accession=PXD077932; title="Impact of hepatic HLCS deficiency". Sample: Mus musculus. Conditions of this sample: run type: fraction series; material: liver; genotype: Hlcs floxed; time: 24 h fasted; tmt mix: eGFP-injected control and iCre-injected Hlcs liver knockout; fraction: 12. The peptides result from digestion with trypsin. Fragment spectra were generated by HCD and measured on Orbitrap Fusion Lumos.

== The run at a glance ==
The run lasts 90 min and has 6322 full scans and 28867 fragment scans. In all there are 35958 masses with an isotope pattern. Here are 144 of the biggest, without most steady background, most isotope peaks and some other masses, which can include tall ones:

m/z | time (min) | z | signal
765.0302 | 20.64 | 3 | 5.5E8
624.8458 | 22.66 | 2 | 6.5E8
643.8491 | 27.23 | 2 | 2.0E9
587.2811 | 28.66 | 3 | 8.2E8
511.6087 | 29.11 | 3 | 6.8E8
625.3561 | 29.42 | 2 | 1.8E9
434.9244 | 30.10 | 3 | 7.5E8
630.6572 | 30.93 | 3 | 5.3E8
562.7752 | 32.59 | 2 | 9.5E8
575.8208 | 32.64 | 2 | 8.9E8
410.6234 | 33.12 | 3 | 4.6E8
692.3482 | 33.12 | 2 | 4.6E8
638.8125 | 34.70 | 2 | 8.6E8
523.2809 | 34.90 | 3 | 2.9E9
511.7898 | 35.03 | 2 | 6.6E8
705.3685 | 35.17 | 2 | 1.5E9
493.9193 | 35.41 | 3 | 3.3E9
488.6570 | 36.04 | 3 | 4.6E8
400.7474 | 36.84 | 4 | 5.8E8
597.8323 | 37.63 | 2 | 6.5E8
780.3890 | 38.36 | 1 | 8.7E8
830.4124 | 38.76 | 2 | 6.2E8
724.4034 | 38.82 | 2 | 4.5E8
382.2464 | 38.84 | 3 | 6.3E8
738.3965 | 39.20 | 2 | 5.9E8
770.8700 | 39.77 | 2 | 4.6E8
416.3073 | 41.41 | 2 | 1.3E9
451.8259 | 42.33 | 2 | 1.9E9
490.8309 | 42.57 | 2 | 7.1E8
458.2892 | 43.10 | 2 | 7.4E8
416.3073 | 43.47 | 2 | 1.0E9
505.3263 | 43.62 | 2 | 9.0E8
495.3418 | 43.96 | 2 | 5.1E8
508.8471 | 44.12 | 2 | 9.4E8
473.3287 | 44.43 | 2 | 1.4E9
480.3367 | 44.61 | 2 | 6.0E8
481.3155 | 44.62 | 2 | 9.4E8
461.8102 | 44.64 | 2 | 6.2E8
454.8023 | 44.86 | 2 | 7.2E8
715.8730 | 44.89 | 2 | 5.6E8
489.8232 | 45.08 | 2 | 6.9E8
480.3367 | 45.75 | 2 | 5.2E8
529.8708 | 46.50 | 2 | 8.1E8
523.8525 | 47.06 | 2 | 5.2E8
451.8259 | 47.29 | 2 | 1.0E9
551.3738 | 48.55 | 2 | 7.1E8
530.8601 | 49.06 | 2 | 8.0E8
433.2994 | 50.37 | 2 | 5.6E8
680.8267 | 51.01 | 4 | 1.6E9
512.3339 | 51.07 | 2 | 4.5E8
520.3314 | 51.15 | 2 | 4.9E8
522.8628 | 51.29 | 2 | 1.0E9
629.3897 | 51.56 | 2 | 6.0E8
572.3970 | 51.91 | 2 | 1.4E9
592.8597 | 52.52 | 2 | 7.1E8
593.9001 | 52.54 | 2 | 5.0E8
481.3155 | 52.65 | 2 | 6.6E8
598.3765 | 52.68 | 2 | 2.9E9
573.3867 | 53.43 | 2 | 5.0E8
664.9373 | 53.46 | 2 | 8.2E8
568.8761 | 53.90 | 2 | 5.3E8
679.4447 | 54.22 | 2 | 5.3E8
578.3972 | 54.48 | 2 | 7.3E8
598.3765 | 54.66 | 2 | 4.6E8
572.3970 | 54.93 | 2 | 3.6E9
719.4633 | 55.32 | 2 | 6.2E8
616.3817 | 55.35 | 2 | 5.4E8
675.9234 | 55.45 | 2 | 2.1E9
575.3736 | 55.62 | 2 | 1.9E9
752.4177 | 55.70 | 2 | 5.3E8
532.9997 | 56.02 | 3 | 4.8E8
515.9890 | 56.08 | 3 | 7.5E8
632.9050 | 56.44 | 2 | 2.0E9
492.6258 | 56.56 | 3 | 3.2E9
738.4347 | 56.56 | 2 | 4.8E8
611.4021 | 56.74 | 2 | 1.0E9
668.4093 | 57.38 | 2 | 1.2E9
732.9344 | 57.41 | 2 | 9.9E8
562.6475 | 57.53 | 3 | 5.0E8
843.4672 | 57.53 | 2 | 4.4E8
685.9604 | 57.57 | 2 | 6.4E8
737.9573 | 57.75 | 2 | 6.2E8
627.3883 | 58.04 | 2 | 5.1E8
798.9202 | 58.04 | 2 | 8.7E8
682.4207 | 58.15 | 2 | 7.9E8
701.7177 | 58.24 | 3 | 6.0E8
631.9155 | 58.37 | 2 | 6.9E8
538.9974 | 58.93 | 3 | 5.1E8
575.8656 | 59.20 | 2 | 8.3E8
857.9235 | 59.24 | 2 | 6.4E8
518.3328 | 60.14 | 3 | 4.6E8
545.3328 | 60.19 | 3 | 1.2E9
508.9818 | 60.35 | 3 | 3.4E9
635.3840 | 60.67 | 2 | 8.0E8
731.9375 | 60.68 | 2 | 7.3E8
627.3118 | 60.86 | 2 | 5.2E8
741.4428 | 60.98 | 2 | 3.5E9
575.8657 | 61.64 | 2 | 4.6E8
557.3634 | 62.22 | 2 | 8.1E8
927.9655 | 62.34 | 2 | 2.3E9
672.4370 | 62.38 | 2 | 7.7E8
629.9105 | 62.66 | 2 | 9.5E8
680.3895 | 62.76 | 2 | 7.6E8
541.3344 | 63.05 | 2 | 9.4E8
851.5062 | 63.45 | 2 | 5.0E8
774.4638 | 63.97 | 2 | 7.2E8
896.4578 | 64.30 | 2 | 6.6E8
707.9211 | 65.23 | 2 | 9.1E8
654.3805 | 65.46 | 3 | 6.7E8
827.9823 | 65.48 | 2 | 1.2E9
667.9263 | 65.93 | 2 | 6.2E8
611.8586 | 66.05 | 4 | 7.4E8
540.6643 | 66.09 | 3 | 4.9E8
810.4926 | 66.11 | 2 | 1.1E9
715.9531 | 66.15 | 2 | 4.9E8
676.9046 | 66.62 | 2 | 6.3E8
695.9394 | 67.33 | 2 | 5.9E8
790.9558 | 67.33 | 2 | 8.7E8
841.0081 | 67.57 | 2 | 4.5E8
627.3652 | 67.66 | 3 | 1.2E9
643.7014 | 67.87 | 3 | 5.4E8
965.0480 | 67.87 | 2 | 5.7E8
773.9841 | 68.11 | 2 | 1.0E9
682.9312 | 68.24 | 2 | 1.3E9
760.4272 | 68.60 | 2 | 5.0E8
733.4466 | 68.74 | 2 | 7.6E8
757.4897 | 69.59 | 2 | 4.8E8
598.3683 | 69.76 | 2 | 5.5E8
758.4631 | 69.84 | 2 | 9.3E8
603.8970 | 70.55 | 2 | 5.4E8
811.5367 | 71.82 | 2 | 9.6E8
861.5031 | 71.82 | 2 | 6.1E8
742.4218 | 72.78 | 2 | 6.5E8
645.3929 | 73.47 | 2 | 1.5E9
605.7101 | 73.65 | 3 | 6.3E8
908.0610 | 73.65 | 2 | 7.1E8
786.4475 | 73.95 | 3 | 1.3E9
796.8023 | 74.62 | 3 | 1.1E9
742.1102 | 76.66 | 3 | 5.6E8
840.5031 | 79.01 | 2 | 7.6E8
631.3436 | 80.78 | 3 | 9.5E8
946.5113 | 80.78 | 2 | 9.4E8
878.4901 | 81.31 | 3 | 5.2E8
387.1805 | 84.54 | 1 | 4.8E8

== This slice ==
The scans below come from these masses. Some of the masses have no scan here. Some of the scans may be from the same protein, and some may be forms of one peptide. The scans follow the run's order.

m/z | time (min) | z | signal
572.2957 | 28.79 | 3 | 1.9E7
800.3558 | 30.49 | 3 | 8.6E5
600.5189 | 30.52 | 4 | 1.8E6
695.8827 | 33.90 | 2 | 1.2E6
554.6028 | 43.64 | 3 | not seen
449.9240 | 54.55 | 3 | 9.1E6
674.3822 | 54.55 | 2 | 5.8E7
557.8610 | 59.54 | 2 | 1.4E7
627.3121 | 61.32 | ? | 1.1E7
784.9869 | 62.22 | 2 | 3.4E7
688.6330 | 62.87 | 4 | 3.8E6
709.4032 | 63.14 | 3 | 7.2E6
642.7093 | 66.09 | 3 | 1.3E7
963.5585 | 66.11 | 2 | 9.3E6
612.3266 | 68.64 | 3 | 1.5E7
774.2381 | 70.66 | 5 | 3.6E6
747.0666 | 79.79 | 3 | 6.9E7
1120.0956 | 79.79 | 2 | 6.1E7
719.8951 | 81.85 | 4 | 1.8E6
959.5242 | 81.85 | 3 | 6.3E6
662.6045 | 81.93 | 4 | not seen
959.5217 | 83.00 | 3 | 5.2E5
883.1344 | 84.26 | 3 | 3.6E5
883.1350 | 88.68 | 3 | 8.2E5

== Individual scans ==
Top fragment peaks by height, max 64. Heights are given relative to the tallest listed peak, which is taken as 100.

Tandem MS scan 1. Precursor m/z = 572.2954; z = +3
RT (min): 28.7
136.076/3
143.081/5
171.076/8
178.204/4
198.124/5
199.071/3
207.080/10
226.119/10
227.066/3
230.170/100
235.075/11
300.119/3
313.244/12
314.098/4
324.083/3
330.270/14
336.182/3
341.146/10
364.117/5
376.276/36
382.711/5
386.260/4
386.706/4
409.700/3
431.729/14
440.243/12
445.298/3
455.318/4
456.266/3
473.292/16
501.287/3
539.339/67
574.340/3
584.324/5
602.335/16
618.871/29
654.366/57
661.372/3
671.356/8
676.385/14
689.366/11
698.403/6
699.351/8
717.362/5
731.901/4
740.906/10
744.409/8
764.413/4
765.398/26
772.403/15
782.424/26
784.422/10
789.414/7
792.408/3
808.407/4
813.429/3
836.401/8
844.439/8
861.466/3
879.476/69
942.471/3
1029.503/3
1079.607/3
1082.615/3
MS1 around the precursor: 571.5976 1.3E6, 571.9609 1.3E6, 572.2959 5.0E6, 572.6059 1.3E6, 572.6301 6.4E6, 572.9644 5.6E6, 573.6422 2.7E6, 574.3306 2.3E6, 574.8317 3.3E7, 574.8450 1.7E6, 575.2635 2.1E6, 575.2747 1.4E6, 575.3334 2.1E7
Ions assigned: [(230.170, "tag ion"), (879.476, "y5"), (539.339, "y2"), (654.366, "y3"), (376.276, "y1"), (618.871, "y6²⁺"), (765.398, "y4-NH3"), (782.424, "y4"), (602.335, "internal-EDK(tmt)"), (473.292, "internal-DK(tmt)"), (772.403, "b5-CH4SO"), (676.385, "y7²⁺"), (431.729, "y5-NH3²⁺"), (440.243, "y5²⁺"), (235.075, "b2"), (689.366, "internal-SEDK(tmt)"), (207.080, "a2"), (226.119, "internal-PQ"), (784.422, "y9²⁺"), (740.906, "y8²⁺"), (341.146, "internal-PQD"), (171.076, "b2-CH4SO"), (836.401, "b5"), (698.403, "internal-DK(tmt)PQ"), (584.324, "internal-EDK(tmt)-H2O"), (364.117, "b3"), (382.711, "y4-H2O²⁺"), (198.124, "internal-PQ-CO"), (455.318, "internal-K(tmt)P"), (808.407, "a5"), (764.413, "y4-H2O"), (731.901, "y8-H2O²⁺"), (300.119, "b3-CH4SO"), (136.076, "Imm-Y"), (409.700, "b5-H2O²⁺"), (445.298, "internal-DK(tmt)-CO"), (861.466, "y5-H2O")]
Suggested sequence: M(ox)SEDK(tmt)PQDYK(tmt) [confident]

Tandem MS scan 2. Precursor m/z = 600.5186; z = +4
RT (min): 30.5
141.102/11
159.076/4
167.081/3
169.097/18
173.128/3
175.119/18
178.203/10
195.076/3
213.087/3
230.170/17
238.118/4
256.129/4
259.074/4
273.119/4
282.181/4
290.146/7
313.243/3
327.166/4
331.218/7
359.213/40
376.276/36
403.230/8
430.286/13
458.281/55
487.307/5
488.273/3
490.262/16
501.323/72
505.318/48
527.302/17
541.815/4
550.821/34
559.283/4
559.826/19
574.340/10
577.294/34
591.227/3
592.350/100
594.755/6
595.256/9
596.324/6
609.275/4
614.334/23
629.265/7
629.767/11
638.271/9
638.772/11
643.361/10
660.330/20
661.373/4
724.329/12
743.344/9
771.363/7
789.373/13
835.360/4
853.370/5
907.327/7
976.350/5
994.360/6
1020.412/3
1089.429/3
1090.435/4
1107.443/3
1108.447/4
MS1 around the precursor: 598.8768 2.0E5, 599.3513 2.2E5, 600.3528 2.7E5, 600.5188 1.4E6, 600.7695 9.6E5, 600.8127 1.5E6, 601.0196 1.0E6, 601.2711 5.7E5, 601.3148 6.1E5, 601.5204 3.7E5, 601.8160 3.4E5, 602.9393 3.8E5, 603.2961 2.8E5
Ions assigned: [(577.294, "y5"), (660.330, "y6-CH4SO"), (175.119, "y1"), (490.262, "y4"), (789.373, "y7-CH4SO"), (724.329, "y6"), (403.230, "y3"), (290.146, "y2"), (853.370, "y7"), (256.129, "b3"), (327.166, "b4"), (559.283, "y5-H2O"), (159.076, "b2"), (273.119, "y2-NH3"), (238.118, "b3-H2O"), (835.360, "y7-H2O")]
Suggested sequence: ASPALGSGHHDGSGDSLEM(ox)SSLDR [probable]

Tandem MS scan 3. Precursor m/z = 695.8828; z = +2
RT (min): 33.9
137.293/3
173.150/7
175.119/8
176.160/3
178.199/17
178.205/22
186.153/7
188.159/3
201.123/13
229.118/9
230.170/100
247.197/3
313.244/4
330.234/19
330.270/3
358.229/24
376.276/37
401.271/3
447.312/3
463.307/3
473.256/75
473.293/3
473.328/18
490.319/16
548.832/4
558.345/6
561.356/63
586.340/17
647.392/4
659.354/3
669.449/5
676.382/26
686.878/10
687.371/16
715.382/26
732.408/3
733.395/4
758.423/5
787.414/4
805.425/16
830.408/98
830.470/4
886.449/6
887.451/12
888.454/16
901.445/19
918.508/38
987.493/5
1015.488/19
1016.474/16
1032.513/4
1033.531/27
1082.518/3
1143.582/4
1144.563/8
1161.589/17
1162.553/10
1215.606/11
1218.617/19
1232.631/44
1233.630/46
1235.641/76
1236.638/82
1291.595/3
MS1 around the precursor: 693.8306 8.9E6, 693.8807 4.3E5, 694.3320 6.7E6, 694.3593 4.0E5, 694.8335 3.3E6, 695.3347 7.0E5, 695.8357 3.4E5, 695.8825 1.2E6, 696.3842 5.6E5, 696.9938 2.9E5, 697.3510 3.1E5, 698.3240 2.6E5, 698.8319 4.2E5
Ions assigned: [(230.170, "tag ion"), (830.408, "b5"), (473.256, "b2"), (561.356, "y3"), (918.508, "y6"), (376.276, "y1"), (1033.531, "y7"), (715.382, "b4"), (676.382, "y4"), (358.229, "b1"), (901.445, "b6"), (330.234, "a1"), (1015.488, "b7"), (586.340, "b3"), (687.371, "prec-NH3²⁺"), (490.319, "y2"), (805.425, "y5"), (201.123, "internal-DL-CO"), (686.878, "prec-H2O²⁺"), (229.118, "internal-DL"), (558.345, "a3"), (987.493, "a7"), (787.414, "y5-H2O"), (659.354, "y4-NH3"), (473.293, "y2-NH3")]
Suggested sequence: (tmt)-QDLEDANK(tmt) [confident]

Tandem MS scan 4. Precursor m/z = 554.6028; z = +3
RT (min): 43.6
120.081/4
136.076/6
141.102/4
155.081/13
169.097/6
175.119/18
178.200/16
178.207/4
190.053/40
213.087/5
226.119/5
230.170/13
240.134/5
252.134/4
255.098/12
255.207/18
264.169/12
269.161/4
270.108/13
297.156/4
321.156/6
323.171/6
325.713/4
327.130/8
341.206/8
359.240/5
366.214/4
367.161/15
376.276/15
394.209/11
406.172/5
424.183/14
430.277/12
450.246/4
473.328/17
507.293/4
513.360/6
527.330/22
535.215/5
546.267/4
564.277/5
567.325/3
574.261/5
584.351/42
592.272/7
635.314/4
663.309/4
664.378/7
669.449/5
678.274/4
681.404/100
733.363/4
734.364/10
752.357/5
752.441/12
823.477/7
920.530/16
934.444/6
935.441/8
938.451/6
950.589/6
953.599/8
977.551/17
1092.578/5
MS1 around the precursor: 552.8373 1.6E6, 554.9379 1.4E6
Ions assigned: [(681.404, "y7"), (584.351, "y6"), (190.053, "b1"), (527.330, "y5"), (175.119, "y1"), (977.551, "y11"), (920.530, "y10"), (367.161, "internal-PGPD"), (424.183, "internal-PGPDG"), (155.081, "internal-PG"), (270.108, "internal-GPD"), (752.441, "y8"), (264.169, "y5²⁺"), (255.098, "b2-CH4SO"), (430.277, "y4"), (394.209, "internal-PAAPG"), (341.206, "y7²⁺"), (327.130, "internal-GPDG"), (664.378, "y7-NH3"), (823.477, "y9"), (323.171, "internal-APGP"), (169.097, "internal-PA"), (240.134, "internal-PAA"), (226.119, "internal-GPA"), (213.087, "internal-PD"), (1092.578, "y12"), (359.240, "y3"), (507.293, "internal-PGPAAI"), (678.274, "b7-CH4SO"), (297.156, "internal-GPAA"), (141.102, "internal-PA-CO"), (252.134, "internal-PGP"), (567.325, "y6-NH3")]
Suggested sequence: (ac)-M(ox)EPGPDGPAAPGPAAIR [confident]

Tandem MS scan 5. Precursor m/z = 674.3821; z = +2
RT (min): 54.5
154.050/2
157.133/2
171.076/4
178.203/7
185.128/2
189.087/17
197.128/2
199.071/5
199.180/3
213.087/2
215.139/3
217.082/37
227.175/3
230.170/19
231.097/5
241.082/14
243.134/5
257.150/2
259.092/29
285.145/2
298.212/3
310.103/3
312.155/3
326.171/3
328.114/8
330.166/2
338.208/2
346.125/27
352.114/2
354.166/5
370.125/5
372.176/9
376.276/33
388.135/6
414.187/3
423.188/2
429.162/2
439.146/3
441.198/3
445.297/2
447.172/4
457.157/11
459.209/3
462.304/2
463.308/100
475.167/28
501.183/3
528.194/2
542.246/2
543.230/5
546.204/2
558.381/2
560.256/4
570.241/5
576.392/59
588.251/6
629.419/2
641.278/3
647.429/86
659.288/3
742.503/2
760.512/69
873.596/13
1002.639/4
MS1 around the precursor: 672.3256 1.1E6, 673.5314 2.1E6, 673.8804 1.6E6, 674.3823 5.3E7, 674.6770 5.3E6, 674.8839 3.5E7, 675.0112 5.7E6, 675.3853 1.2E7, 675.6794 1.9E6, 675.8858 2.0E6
Ions assigned: [(463.308, "y2"), (647.429, "y4"), (760.512, "y5"), (576.392, "y3"), (217.082, "b2"), (376.276, "y1"), (259.092, "internal-EE"), (475.167, "b4"), (346.125, "b3"), (230.170, "tag ion"), (189.087, "a2"), (241.082, "internal-EE-H2O"), (873.596, "y6"), (457.157, "b4-H2O"), (372.176, "internal-EEI"), (328.114, "b3-H2O"), (588.251, "b5"), (388.135, "internal-EEE"), (243.134, "internal-EI"), (570.241, "b5-H2O"), (354.166, "internal-EEI-H2O"), (199.071, "b2-H2O"), (231.097, "internal-EE-CO"), (370.125, "internal-EEE-H2O"), (447.172, "a4"), (560.256, "a5"), (1002.639, "y7"), (215.139, "internal-EI-CO"), (227.175, "internal-IL"), (199.180, "internal-IL-CO"), (298.212, "internal-ILA"), (185.128, "internal-LA"), (445.297, "y2-H2O"), (157.133, "internal-LA-CO"), (629.419, "y4-H2O"), (558.381, "y3-H2O"), (742.503, "y5-H2O")]
Suggested sequence: SEEEILAISK(tmt) [confident]

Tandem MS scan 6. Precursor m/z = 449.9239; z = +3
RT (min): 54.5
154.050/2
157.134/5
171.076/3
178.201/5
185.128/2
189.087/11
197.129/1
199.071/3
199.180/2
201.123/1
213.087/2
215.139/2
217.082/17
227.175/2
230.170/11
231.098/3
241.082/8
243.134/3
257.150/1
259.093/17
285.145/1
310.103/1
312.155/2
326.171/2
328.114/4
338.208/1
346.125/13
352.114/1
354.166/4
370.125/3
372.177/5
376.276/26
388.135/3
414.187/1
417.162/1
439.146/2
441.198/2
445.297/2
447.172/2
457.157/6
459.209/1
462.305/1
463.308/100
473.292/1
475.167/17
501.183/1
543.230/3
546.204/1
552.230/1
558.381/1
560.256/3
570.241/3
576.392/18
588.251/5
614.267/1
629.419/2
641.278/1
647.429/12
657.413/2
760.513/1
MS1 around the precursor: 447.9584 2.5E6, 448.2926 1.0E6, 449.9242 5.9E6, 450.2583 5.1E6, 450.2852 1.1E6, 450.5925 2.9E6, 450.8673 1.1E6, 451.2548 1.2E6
The same neutral mass as scan 5, at another charge and at about the same time. Recurring here: that scan's b3, b4, b5, y1, y2, y3, y4 and y5.
Ions assigned: [(463.308, "y2"), (376.276, "y1"), (576.392, "y3"), (259.093, "internal-EE"), (475.167, "b4"), (217.082, "b2"), (346.125, "b3"), (647.429, "y4"), (230.170, "tag ion"), (189.087, "a2"), (241.082, "internal-EE-H2O"), (457.157, "b4-H2O"), (372.177, "internal-EEI"), (588.251, "b5"), (157.134, "internal-LA-CO"), (328.114, "b3-H2O"), (354.166, "internal-EEI-H2O"), (231.098, "internal-EE-CO"), (388.135, "internal-EEE"), (570.241, "b5-H2O"), (560.256, "a5"), (370.125, "internal-EEE-H2O"), (243.134, "internal-EI"), (199.071, "b2-H2O"), (445.297, "y2-H2O"), (215.139, "internal-EI-CO"), (447.172, "a4"), (227.175, "internal-IL"), (199.180, "internal-IL-CO"), (185.128, "internal-LA"), (629.419, "y4-H2O"), (760.513, "y5"), (558.381, "y3-H2O"), (201.123, "internal-IS")]
Suggested sequence: SEEEILAISK(tmt) [confident]

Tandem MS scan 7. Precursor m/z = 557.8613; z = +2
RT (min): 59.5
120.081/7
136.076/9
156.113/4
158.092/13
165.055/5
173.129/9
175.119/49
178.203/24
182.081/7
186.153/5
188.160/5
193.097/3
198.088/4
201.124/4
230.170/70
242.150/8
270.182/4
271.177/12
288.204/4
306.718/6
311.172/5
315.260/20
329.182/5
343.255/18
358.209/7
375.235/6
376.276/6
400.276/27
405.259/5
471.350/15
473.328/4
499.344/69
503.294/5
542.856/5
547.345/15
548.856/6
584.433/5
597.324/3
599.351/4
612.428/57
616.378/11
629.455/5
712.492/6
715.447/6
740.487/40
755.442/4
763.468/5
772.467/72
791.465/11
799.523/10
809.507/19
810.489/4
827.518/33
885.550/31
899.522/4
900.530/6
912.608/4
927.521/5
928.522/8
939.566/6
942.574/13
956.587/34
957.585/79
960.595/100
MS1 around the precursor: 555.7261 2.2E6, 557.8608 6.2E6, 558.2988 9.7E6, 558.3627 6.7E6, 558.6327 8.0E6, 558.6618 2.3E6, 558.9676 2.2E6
Ions assigned: [(772.467, "y7"), (230.170, "tag ion"), (499.344, "b3"), (612.428, "b4"), (175.119, "y1"), (740.487, "b5"), (827.518, "b6"), (400.276, "b2"), (315.260, "a1"), (809.507, "b6-H2O"), (343.255, "b1"), (471.350, "a3"), (158.092, "y1-NH3"), (271.177, "y2-NH3"), (616.378, "y5"), (799.523, "a6"), (173.129, "internal-SL-CO"), (242.150, "internal-LQ"), (358.209, "y3-NH3"), (712.492, "a5"), (715.447, "y6"), (375.235, "y3"), (548.856, "prec-H2O²⁺"), (503.294, "y4"), (584.433, "a4"), (329.182, "internal-LQS"), (311.172, "internal-LQS-H2O"), (201.124, "internal-SL"), (270.182, "internal-GVL"), (599.351, "y5-NH3"), (288.204, "y2"), (810.489, "b6-NH3"), (755.442, "y7-NH3")]
Suggested sequence: (tmt)-IGVLQSLR [confident]

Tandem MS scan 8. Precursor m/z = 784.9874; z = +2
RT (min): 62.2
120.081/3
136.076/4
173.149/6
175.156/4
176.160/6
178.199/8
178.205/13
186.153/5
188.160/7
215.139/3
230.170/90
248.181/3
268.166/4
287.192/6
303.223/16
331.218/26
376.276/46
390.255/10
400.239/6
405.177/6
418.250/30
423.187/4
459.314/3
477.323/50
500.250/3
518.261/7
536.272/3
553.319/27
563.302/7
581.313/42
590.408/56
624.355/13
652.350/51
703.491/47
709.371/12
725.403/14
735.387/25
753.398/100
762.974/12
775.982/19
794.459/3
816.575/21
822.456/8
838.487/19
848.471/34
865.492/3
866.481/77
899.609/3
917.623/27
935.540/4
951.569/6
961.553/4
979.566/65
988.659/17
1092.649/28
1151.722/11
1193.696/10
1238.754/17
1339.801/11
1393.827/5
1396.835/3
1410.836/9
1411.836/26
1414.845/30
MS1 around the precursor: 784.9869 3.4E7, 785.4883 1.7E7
Ions assigned: [(753.398, "b5"), (230.170, "tag ion"), (866.481, "b6"), (979.566, "b7"), (590.408, "y3"), (652.350, "b4"), (477.323, "y2"), (703.491, "y4"), (376.276, "y1"), (581.313, "b3"), (848.471, "b6-H2O"), (418.250, "b2"), (1092.649, "b8"), (553.319, "a3"), (917.623, "y6"), (331.218, "b1"), (735.387, "b5-H2O"), (816.575, "y5"), (838.487, "a6"), (775.982, "prec-H2O²⁺"), (1238.754, "y9"), (988.659, "y7"), (303.223, "a1"), (725.403, "a5"), (624.355, "a4"), (1151.722, "y8"), (1193.696, "b9"), (390.255, "a2"), (563.302, "b3-H2O"), (400.239, "b2-H2O"), (951.569, "a7"), (961.553, "b7-H2O"), (136.076, "Imm-Y"), (423.187, "internal-SYAT"), (215.139, "internal-TI"), (899.609, "y6-H2O"), (459.314, "y6²⁺")]
Suggested sequence: (tmt)-TSYATIILTK(tmt) [confident]

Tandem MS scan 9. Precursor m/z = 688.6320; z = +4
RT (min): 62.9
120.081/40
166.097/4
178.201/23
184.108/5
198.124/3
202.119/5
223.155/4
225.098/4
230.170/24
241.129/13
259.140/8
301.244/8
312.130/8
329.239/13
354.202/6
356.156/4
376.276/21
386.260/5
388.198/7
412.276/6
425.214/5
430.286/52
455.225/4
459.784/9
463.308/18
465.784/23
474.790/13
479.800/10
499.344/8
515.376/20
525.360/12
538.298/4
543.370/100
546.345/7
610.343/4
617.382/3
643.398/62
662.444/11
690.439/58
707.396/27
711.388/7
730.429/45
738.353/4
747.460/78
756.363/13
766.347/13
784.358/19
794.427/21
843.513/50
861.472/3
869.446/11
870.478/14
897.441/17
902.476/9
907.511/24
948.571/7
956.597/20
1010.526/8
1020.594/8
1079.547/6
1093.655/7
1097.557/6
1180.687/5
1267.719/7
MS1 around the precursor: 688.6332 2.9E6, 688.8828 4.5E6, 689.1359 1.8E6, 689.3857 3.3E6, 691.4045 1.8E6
Ions assigned: [(543.370, "b3"), (747.460, "b5"), (643.398, "y4-CH4SO"), (690.439, "b4"), (430.286, "b2"), (730.429, "y5-CH4SO"), (120.081, "Imm-F"), (707.396, "y4"), (230.170, "tag ion"), (794.427, "y5"), (376.276, "y1"), (515.376, "a3"), (463.308, "y2"), (329.239, "b1"), (525.360, "b3-H2O"), (662.444, "a4"), (312.130, "internal-SSH"), (301.244, "a1"), (546.345, "y3-CH4SO"), (354.202, "y4²⁺"), (412.276, "b2-H2O"), (225.098, "internal-SH"), (610.343, "y3"), (223.155, "y2-H2O²⁺")]
Suggested sequence: (tmt)-VTIFGESAGGISVSSHVVSPM(ox)SK(tmt) with an M+1 precursor [probable]

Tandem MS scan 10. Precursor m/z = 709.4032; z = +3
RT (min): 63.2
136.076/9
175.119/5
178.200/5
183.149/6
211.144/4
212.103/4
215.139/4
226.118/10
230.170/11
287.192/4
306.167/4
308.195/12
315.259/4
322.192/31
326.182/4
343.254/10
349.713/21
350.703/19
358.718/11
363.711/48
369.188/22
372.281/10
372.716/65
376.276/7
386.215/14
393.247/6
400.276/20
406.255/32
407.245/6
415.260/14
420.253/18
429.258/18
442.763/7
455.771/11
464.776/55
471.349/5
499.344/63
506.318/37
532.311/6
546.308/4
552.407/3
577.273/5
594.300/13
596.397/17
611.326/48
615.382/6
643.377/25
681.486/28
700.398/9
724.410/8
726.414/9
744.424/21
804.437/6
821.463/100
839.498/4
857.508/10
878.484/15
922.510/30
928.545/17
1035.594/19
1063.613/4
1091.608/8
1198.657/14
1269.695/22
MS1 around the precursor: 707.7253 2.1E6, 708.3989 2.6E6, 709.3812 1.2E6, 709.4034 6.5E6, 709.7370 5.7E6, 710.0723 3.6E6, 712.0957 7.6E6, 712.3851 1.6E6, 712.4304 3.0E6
Ions assigned: [(821.463, "y7"), (372.716, "b4²⁺"), (464.776, "b6²⁺"), (611.326, "y5"), (363.711, "b4-H2O²⁺"), (506.318, "b2"), (322.192, "b3²⁺"), (922.510, "y8"), (643.377, "b3"), (369.188, "y3-NH3"), (1269.695, "y11"), (744.424, "b4"), (1035.594, "y9"), (420.253, "b5-H2O²⁺"), (429.258, "b5²⁺"), (928.545, "b6"), (386.215, "y3"), (1198.657, "y10"), (594.300, "y5-NH3"), (308.195, "internal-PLP"), (230.170, "tag ion"), (455.771, "b6-H2O²⁺"), (857.508, "b5"), (343.254, "b1"), (226.118, "internal-PQ"), (726.414, "b4-H2O"), (136.076, "Imm-Y"), (1091.608, "b7"), (724.410, "y6"), (804.437, "y7-NH3"), (615.382, "a3"), (183.149, "internal-PL-CO"), (175.119, "y1"), (546.308, "b7²⁺"), (839.498, "b5-H2O"), (306.167, "y5²⁺"), (315.259, "a1"), (215.139, "internal-TI"), (1063.613, "a7"), (211.144, "internal-PL"), (212.103, "internal-PN")]
Suggested sequence: (tmt)-IYHTIAYLTPLPQPNR [confident]

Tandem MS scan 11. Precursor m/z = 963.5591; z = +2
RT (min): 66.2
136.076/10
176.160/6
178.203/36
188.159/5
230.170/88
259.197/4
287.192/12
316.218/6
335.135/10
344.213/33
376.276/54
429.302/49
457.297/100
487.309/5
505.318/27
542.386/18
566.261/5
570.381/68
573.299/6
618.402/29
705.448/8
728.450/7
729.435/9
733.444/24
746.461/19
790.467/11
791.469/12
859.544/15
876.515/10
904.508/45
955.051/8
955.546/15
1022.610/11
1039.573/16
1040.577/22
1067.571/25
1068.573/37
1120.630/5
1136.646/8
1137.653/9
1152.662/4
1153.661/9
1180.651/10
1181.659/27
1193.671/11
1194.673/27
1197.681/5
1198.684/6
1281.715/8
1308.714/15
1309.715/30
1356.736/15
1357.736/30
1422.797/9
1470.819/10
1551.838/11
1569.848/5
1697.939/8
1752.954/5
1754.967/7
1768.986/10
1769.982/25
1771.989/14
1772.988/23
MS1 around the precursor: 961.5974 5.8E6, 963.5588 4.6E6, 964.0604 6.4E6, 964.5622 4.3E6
Ions assigned: [(457.297, "b3"), (230.170, "tag ion"), (570.381, "b4"), (376.276, "y1"), (429.302, "a3"), (904.508, "b7"), (344.213, "b2"), (618.402, "y3"), (505.318, "y2"), (1067.571, "b8"), (733.444, "b5"), (746.461, "y4"), (542.386, "a4"), (1039.573, "a8"), (859.544, "y5"), (1308.714, "b10"), (1356.736, "y9"), (955.546, "prec-NH3²⁺ iso1"), (287.192, "b1"), (1022.610, "y6"), (1193.671, "y8"), (790.467, "b6"), (335.135, "internal-YGN"), (136.076, "Imm-Y"), (876.515, "a7"), (1180.651, "b9"), (1137.653, "y7 iso1"), (729.435, "y4-NH3"), (955.051, "prec-NH3²⁺"), (1136.646, "y7"), (705.448, "a5"), (728.450, "y4-H2O"), (316.218, "a2"), (487.309, "y2-H2O"), (1152.662, "a9"), (259.197, "a1")]
Suggested sequence: (tmt)-GGLIYGNYLQLEK(tmt) [confident]

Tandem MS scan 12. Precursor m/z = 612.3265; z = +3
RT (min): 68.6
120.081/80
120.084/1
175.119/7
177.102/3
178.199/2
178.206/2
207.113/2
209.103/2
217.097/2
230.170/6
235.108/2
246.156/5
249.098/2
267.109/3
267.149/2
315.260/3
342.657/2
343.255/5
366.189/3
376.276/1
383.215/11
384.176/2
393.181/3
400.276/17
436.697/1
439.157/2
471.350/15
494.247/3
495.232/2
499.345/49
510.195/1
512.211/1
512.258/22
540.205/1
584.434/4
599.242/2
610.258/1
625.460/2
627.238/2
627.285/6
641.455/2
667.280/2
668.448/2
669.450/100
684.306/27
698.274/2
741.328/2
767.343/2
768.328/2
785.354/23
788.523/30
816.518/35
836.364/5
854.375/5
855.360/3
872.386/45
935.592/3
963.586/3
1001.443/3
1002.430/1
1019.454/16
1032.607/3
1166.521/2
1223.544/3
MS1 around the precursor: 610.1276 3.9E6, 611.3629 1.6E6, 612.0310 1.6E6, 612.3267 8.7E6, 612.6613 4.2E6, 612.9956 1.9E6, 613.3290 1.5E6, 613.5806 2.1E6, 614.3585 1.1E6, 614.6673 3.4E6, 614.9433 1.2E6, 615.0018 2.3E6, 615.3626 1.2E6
Ions assigned: [(669.450, "b5"), (120.081, "Imm-F"), (499.345, "b3"), (872.386, "y8"), (816.518, "b6"), (788.523, "a6"), (684.306, "y6"), (785.354, "y7"), (512.258, "y4"), (400.276, "b2"), (1019.454, "y9"), (471.350, "a3"), (383.215, "y3"), (175.119, "y1"), (627.285, "y5"), (230.170, "tag ion"), (343.255, "b1"), (854.375, "y8-H2O"), (246.156, "y2"), (366.189, "y3-NH3"), (855.360, "y8-NH3"), (963.586, "b7"), (393.181, "y7²⁺"), (494.247, "y4-H2O"), (315.260, "a1"), (1223.544, "y11"), (935.592, "a7"), (1032.607, "b8-H2O"), (1001.443, "y9-H2O"), (267.109, "internal-EH"), (207.113, "internal-FS-CO"), (342.657, "y6²⁺"), (209.103, "internal-HA"), (667.280, "y6-NH3"), (768.328, "y7-NH3"), (249.098, "internal-EH-H2O"), (495.232, "y4-NH3"), (641.455, "a5"), (767.343, "y7-H2O"), (439.157, "internal-GDEH"), (384.176, "y7-H2O²⁺"), (235.108, "internal-FS"), (217.097, "internal-FS-H2O"), (1166.521, "y10"), (610.258, "y5-NH3"), (436.697, "y8²⁺"), (1002.430, "y9-NH3")]
Suggested sequence: (tmt)-LGVLGFFSTGDEHAR [confident]

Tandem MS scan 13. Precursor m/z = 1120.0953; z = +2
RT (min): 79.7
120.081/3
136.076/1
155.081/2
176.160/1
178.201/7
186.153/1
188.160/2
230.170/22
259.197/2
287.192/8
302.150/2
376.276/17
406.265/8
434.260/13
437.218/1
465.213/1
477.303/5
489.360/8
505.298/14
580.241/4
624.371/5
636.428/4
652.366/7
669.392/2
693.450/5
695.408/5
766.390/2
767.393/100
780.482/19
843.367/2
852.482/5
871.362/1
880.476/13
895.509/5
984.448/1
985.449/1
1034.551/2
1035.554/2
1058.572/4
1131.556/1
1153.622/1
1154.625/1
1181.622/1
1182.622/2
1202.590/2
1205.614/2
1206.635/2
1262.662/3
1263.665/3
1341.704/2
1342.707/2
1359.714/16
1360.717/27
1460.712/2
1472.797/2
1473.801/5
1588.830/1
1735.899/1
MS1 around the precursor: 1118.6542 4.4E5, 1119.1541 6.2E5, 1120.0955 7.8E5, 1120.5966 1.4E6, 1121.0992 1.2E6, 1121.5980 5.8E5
Ions assigned: [(767.393, "b5"), (1360.717, "y10 iso1"), (230.170, "tag ion"), (780.482, "y5"), (376.276, "y1"), (1359.714, "y10"), (505.298, "b3"), (880.476, "b6"), (434.260, "b2"), (287.192, "b1"), (406.265, "a2"), (489.360, "y2"), (652.366, "b4"), (852.482, "a6"), (624.371, "a4"), (895.509, "y6"), (693.450, "y4"), (477.303, "a3"), (580.241, "internal-PGFYD"), (636.428, "y3"), (1058.572, "y7"), (120.081, "Imm-F"), (1263.665, "y9 iso1"), (1262.662, "y9"), (1472.797, "y11"), (302.150, "internal-PGF"), (1342.707, "y10-H2O iso1"), (259.197, "a1"), (1341.704, "y10-H2O"), (1035.554, "b8 iso1"), (1034.551, "b8"), (155.081, "internal-PG"), (465.213, "internal-PGFY"), (1154.625, "a9 iso1"), (1153.622, "a9"), (136.076, "Imm-Y"), (1181.622, "b9")]
Suggested sequence: (tmt)-GFAFDIPGFYDSGFLK(tmt) [confident]

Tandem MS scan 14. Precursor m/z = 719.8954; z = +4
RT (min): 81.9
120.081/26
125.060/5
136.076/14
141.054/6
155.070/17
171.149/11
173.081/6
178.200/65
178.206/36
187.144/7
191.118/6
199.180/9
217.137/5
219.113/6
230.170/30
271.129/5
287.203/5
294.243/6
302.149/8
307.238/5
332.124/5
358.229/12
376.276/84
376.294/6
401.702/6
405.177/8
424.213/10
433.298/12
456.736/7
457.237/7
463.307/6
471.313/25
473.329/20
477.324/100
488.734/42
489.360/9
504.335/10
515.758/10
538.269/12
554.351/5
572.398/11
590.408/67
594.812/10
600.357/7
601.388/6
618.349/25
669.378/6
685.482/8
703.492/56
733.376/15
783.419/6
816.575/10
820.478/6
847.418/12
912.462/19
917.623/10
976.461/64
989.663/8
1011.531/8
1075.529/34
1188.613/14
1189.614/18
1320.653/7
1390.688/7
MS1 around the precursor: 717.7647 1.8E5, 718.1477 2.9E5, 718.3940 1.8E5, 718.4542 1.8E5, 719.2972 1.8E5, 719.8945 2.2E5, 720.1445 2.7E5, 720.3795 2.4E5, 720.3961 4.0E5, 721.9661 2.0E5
Relative to scan 8, this peptide measures about 1307.59 Da heavier. Shared peaks include scan 8's y1, y2, y3, y4, y5 and y6.
Ions assigned: [(477.324, "y2"), (376.276, "y1"), (590.408, "y3"), (976.461, "b6"), (703.492, "y4"), (1075.529, "b7"), (230.170, "tag ion"), (120.081, "Imm-F"), (618.349, "b3"), (471.313, "b2"), (912.462, "b6-CH4SO"), (1189.614, "b8 iso1"), (733.376, "b4"), (1188.613, "b8"), (136.076, "Imm-Y"), (847.418, "b5"), (358.229, "b1"), (572.398, "y3-H2O"), (816.575, "y5"), (917.623, "y6"), (1011.531, "b7-CH4SO"), (685.482, "y4-H2O"), (1390.688, "b10"), (783.419, "b5-CH4SO"), (669.378, "b4-CH4SO"), (191.118, "internal-AF-CO"), (219.113, "internal-AF"), (554.351, "b3-CH4SO")]
Suggested sequence: (tmt)-QLM(ox)DNEVLMAFTSYATIILTK(tmt) [confident]

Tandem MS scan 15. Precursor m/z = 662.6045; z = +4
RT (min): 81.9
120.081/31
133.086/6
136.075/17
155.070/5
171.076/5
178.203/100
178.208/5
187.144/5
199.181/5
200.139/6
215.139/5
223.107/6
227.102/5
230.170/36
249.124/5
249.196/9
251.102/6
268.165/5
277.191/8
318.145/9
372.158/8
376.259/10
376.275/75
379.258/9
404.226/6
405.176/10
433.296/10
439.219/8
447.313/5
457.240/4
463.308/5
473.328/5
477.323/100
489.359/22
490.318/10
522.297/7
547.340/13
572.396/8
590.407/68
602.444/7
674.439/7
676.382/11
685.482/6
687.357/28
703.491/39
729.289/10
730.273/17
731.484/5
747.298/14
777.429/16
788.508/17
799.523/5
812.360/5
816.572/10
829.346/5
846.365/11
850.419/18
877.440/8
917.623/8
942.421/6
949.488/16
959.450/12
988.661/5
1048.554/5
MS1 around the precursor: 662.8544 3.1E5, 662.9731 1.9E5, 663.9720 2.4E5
Compared with scan 14, the neutral mass is about 229.16 Da lighter. Recurring here: scan 14's y1, y2, y3, y4, y5 and y6. Shifted by that mass: scan 14's b6 to 747.298, b7 to 846.365, b8 to 959.450.
Ions assigned: [(477.323, "y2"), (376.275, "y1"), (590.407, "y3"), (703.491, "y4"), (230.170, "tag ion"), (120.081, "Imm-F"), (136.075, "Imm-Y"), (730.273, "b6-NH3"), (747.298, "b6"), (959.450, "b8"), (846.365, "b7"), (816.572, "y5"), (729.289, "b6-H2O"), (372.158, "b3-NH3"), (572.396, "y3-H2O"), (917.623, "y6"), (251.102, "internal-SY"), (685.482, "y4-H2O"), (942.421, "b8-NH3"), (223.107, "internal-SY-CO"), (988.661, "y7"), (215.139, "internal-TI"), (249.124, "internal-FT"), (829.346, "b7-NH3"), (187.144, "internal-TI-CO")]
Suggested sequence: QLM(ox)DNEVLMAFTSYATIILTK(tmt) [confident]

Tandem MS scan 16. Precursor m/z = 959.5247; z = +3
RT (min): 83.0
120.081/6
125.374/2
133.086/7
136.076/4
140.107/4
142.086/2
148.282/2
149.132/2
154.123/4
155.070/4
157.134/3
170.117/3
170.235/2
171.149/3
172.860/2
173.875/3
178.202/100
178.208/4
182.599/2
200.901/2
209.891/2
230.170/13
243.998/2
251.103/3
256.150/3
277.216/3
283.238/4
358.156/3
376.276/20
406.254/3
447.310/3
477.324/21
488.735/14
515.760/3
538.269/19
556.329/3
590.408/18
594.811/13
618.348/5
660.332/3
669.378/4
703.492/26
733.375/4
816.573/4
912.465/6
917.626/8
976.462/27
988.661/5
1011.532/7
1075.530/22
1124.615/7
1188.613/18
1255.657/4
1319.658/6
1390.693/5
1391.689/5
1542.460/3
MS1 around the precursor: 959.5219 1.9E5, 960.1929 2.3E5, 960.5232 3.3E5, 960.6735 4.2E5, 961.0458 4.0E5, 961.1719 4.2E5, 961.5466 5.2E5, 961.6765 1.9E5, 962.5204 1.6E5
Same neutral mass as scan 14, at another charge. Shared peaks include scan 14's b8, b10, y1, y2, y3, y4, y5 and y6.
Ions assigned: [(976.462, "b6"), (703.492, "y4"), (1075.530, "b7"), (477.324, "y2"), (376.276, "y1"), (590.408, "y3"), (1188.613, "b8"), (230.170, "tag ion"), (917.626, "y6"), (1011.532, "b7-CH4SO"), (1124.615, "b8-CH4SO"), (912.465, "b6-CH4SO"), (1319.658, "b9"), (120.081, "Imm-F"), (988.661, "y7"), (618.348, "b3"), (1391.689, "b10 iso1"), (1390.693, "b10"), (136.076, "Imm-Y"), (816.573, "y5"), (733.375, "b4"), (669.378, "b4-CH4SO"), (1255.657, "b9-CH4SO"), (251.103, "internal-SY")]
Suggested sequence: (tmt)-QLM(ox)DNEVLMAFTSYATIILTK(tmt) [confident]

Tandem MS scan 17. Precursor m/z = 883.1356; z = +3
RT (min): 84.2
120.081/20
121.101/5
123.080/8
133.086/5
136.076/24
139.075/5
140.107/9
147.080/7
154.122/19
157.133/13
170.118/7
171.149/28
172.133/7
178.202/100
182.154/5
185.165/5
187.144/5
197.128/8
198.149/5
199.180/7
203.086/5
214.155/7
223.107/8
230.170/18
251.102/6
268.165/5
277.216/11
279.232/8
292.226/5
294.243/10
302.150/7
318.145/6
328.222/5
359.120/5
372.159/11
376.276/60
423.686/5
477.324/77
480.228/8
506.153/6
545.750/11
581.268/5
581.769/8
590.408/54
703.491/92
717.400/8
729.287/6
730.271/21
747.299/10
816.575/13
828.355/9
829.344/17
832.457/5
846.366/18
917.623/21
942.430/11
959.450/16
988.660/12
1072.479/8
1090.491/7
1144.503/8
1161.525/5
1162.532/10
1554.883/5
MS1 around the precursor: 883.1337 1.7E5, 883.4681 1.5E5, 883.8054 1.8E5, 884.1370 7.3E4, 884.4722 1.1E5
Same neutral mass as scan 15, in a different charge state, but 2 min later. Recurring here: that scan's b8, y1, y2, y3, y4, y5, y6 and y7.
Ions assigned: [(703.491, "y4"), (477.324, "y2"), (376.276, "y1"), (590.408, "y3"), (136.076, "Imm-Y"), (730.271, "b6-NH3"), (917.623, "y6"), (120.081, "Imm-F"), (230.170, "tag ion"), (846.366, "b7"), (829.344, "b7-NH3"), (959.450, "b8"), (816.575, "y5"), (988.660, "y7"), (942.430, "b8-NH3"), (372.159, "b3-NH3"), (747.299, "b6"), (828.355, "b7-H2O"), (1144.503, "b10-NH3"), (1072.479, "b9-H2O"), (223.107, "internal-SY-CO"), (214.155, "a2"), (1090.491, "b9"), (506.153, "internal-M(ox)DNE"), (251.102, "internal-SY"), (729.287, "b6-H2O"), (203.086, "internal-MA"), (1161.525, "b10"), (328.222, "internal-TII"), (359.120, "internal-DNE")]
Suggested sequence: QLM(ox)DNEVLMAFTSYATIILTK(tmt) [confident]

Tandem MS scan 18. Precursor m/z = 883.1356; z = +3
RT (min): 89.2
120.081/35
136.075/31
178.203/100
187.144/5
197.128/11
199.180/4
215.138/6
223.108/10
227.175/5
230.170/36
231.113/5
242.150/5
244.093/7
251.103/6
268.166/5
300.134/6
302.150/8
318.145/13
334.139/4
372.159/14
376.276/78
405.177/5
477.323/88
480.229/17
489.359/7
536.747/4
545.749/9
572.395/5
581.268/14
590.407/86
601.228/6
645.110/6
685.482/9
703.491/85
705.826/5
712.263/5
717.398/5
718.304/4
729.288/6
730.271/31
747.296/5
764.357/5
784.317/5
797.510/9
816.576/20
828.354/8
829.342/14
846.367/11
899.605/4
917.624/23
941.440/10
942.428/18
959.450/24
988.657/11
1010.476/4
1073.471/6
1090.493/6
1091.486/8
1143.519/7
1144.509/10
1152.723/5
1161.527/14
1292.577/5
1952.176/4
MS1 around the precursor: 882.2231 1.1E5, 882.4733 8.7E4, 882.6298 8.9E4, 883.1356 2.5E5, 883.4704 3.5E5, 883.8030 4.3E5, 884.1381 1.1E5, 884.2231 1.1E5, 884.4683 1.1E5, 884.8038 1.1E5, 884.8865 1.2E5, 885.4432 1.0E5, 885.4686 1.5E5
The same precursor as scan 17, but 5 min later. Recurring here: that scan's b10, y1, y2, y3, y4, y5, y6 and y7.
Ions assigned: [(477.323, "y2"), (590.407, "y3"), (703.491, "y4"), (376.276, "y1"), (230.170, "tag ion"), (120.081, "Imm-F"), (730.271, "b6-NH3"), (136.075, "Imm-Y"), (959.450, "b8"), (917.624, "y6"), (816.576, "y5"), (942.428, "b8-NH3"), (1161.527, "b10"), (372.159, "b3-NH3"), (829.342, "b7-NH3"), (846.367, "b7"), (988.657, "y7"), (197.128, "internal-TI-H2O"), (941.440, "b8-H2O"), (223.108, "internal-SY-CO"), (1144.509, "b10-NH3"), (685.482, "y4-H2O"), (1091.486, "b9 iso1"), (828.354, "b7-H2O"), (1143.519, "b10-H2O"), (244.093, "internal-NE"), (1090.493, "b9"), (601.228, "b5-NH3"), (251.103, "internal-SY"), (1073.471, "b9-NH3"), (729.288, "b6-H2O"), (215.138, "internal-TI"), (747.296, "b6"), (187.144, "internal-TI-CO"), (572.395, "y3-H2O"), (242.150, "b2"), (227.175, "internal-II"), (899.605, "y6-H2O"), (199.180, "internal-II-CO")]
Suggested sequence: QLM(ox)DNEVLMAFTSYATIILTK(tmt) [confident]

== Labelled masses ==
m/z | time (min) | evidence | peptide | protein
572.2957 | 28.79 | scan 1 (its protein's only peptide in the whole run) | M(ox)SEDK(tmt)PQDYK(tmt) | Ctnnb1 (rests on one peptide)
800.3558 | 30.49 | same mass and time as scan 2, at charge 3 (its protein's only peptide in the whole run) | ASPALGSGHHDGSGDSLEM(ox)SSLDR | Tomm70 (rests on one peptide)
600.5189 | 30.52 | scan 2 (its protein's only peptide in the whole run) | ASPALGSGHHDGSGDSLEM(ox)SSLDR | Tomm70 (rests on one peptide)
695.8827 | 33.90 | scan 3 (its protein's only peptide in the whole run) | (tmt)-QDLEDANK(tmt) | Gcc1 (rests on one peptide)
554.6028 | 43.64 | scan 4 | (ac)-M(ox)EPGPDGPAAPGPAAIR | Srm
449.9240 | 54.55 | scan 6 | SEEEILAISK(tmt) | Ces2g
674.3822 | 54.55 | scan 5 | SEEEILAISK(tmt) | Ces2g
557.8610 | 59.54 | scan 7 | (tmt)-IGVLQSLR | Tdo2
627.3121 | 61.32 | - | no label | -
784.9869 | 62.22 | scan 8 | (tmt)-TSYATIILTK(tmt) | Mgst1
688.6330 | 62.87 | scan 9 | (tmt)-VTIFGESAGGISVSSHVVSPM(ox)SK(tmt) with an M+1 precursor | Ces2g
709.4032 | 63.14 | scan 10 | (tmt)-IYHTIAYLTPLPQPNR | Mgst1
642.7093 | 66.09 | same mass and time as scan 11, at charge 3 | (tmt)-GGLIYGNYLQLEK(tmt) | Tdo2
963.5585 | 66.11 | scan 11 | (tmt)-GGLIYGNYLQLEK(tmt) | Tdo2
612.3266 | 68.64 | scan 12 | (tmt)-LGVLGFFSTGDEHAR | Ces2g
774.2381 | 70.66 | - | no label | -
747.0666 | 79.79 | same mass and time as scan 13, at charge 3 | (tmt)-GFAFDIPGFYDSGFLK(tmt) | Nqo2
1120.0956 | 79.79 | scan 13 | (tmt)-GFAFDIPGFYDSGFLK(tmt) | Nqo2
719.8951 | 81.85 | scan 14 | (tmt)-QLM(ox)DNEVLMAFTSYATIILTK(tmt) | Mgst1
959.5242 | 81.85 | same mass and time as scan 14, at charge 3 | (tmt)-QLM(ox)DNEVLMAFTSYATIILTK(tmt) | Mgst1
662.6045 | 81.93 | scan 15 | QLM(ox)DNEVLMAFTSYATIILTK(tmt) | Mgst1
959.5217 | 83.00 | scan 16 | (tmt)-QLM(ox)DNEVLMAFTSYATIILTK(tmt) | Mgst1
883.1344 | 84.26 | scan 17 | QLM(ox)DNEVLMAFTSYATIILTK(tmt) | Mgst1
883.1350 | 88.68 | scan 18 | QLM(ox)DNEVLMAFTSYATIILTK(tmt) | Mgst1

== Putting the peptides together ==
- Scans 5, 6, 9 and 12: 3 peptides of Carboxylic ester hydrolase (Ces2g, E9PV38). These scans cover residues 180-194, 223-245 and 297-306 of its 560 residues.
- Scans 7 and 11: 2 peptides of Tryptophan 2,3-dioxygenase (Tdo2, P48776). These scans cover residues 38-50 and 165-172 of its 406 residues.
- Scans 8, 10, 14, 15, 16, 17 and 18: 3 peptides of Microsomal glutathione S-transferase 1 (Mgst1, Q91VS7). These scans cover residues 6-26 and 115-130 of its 155 residues.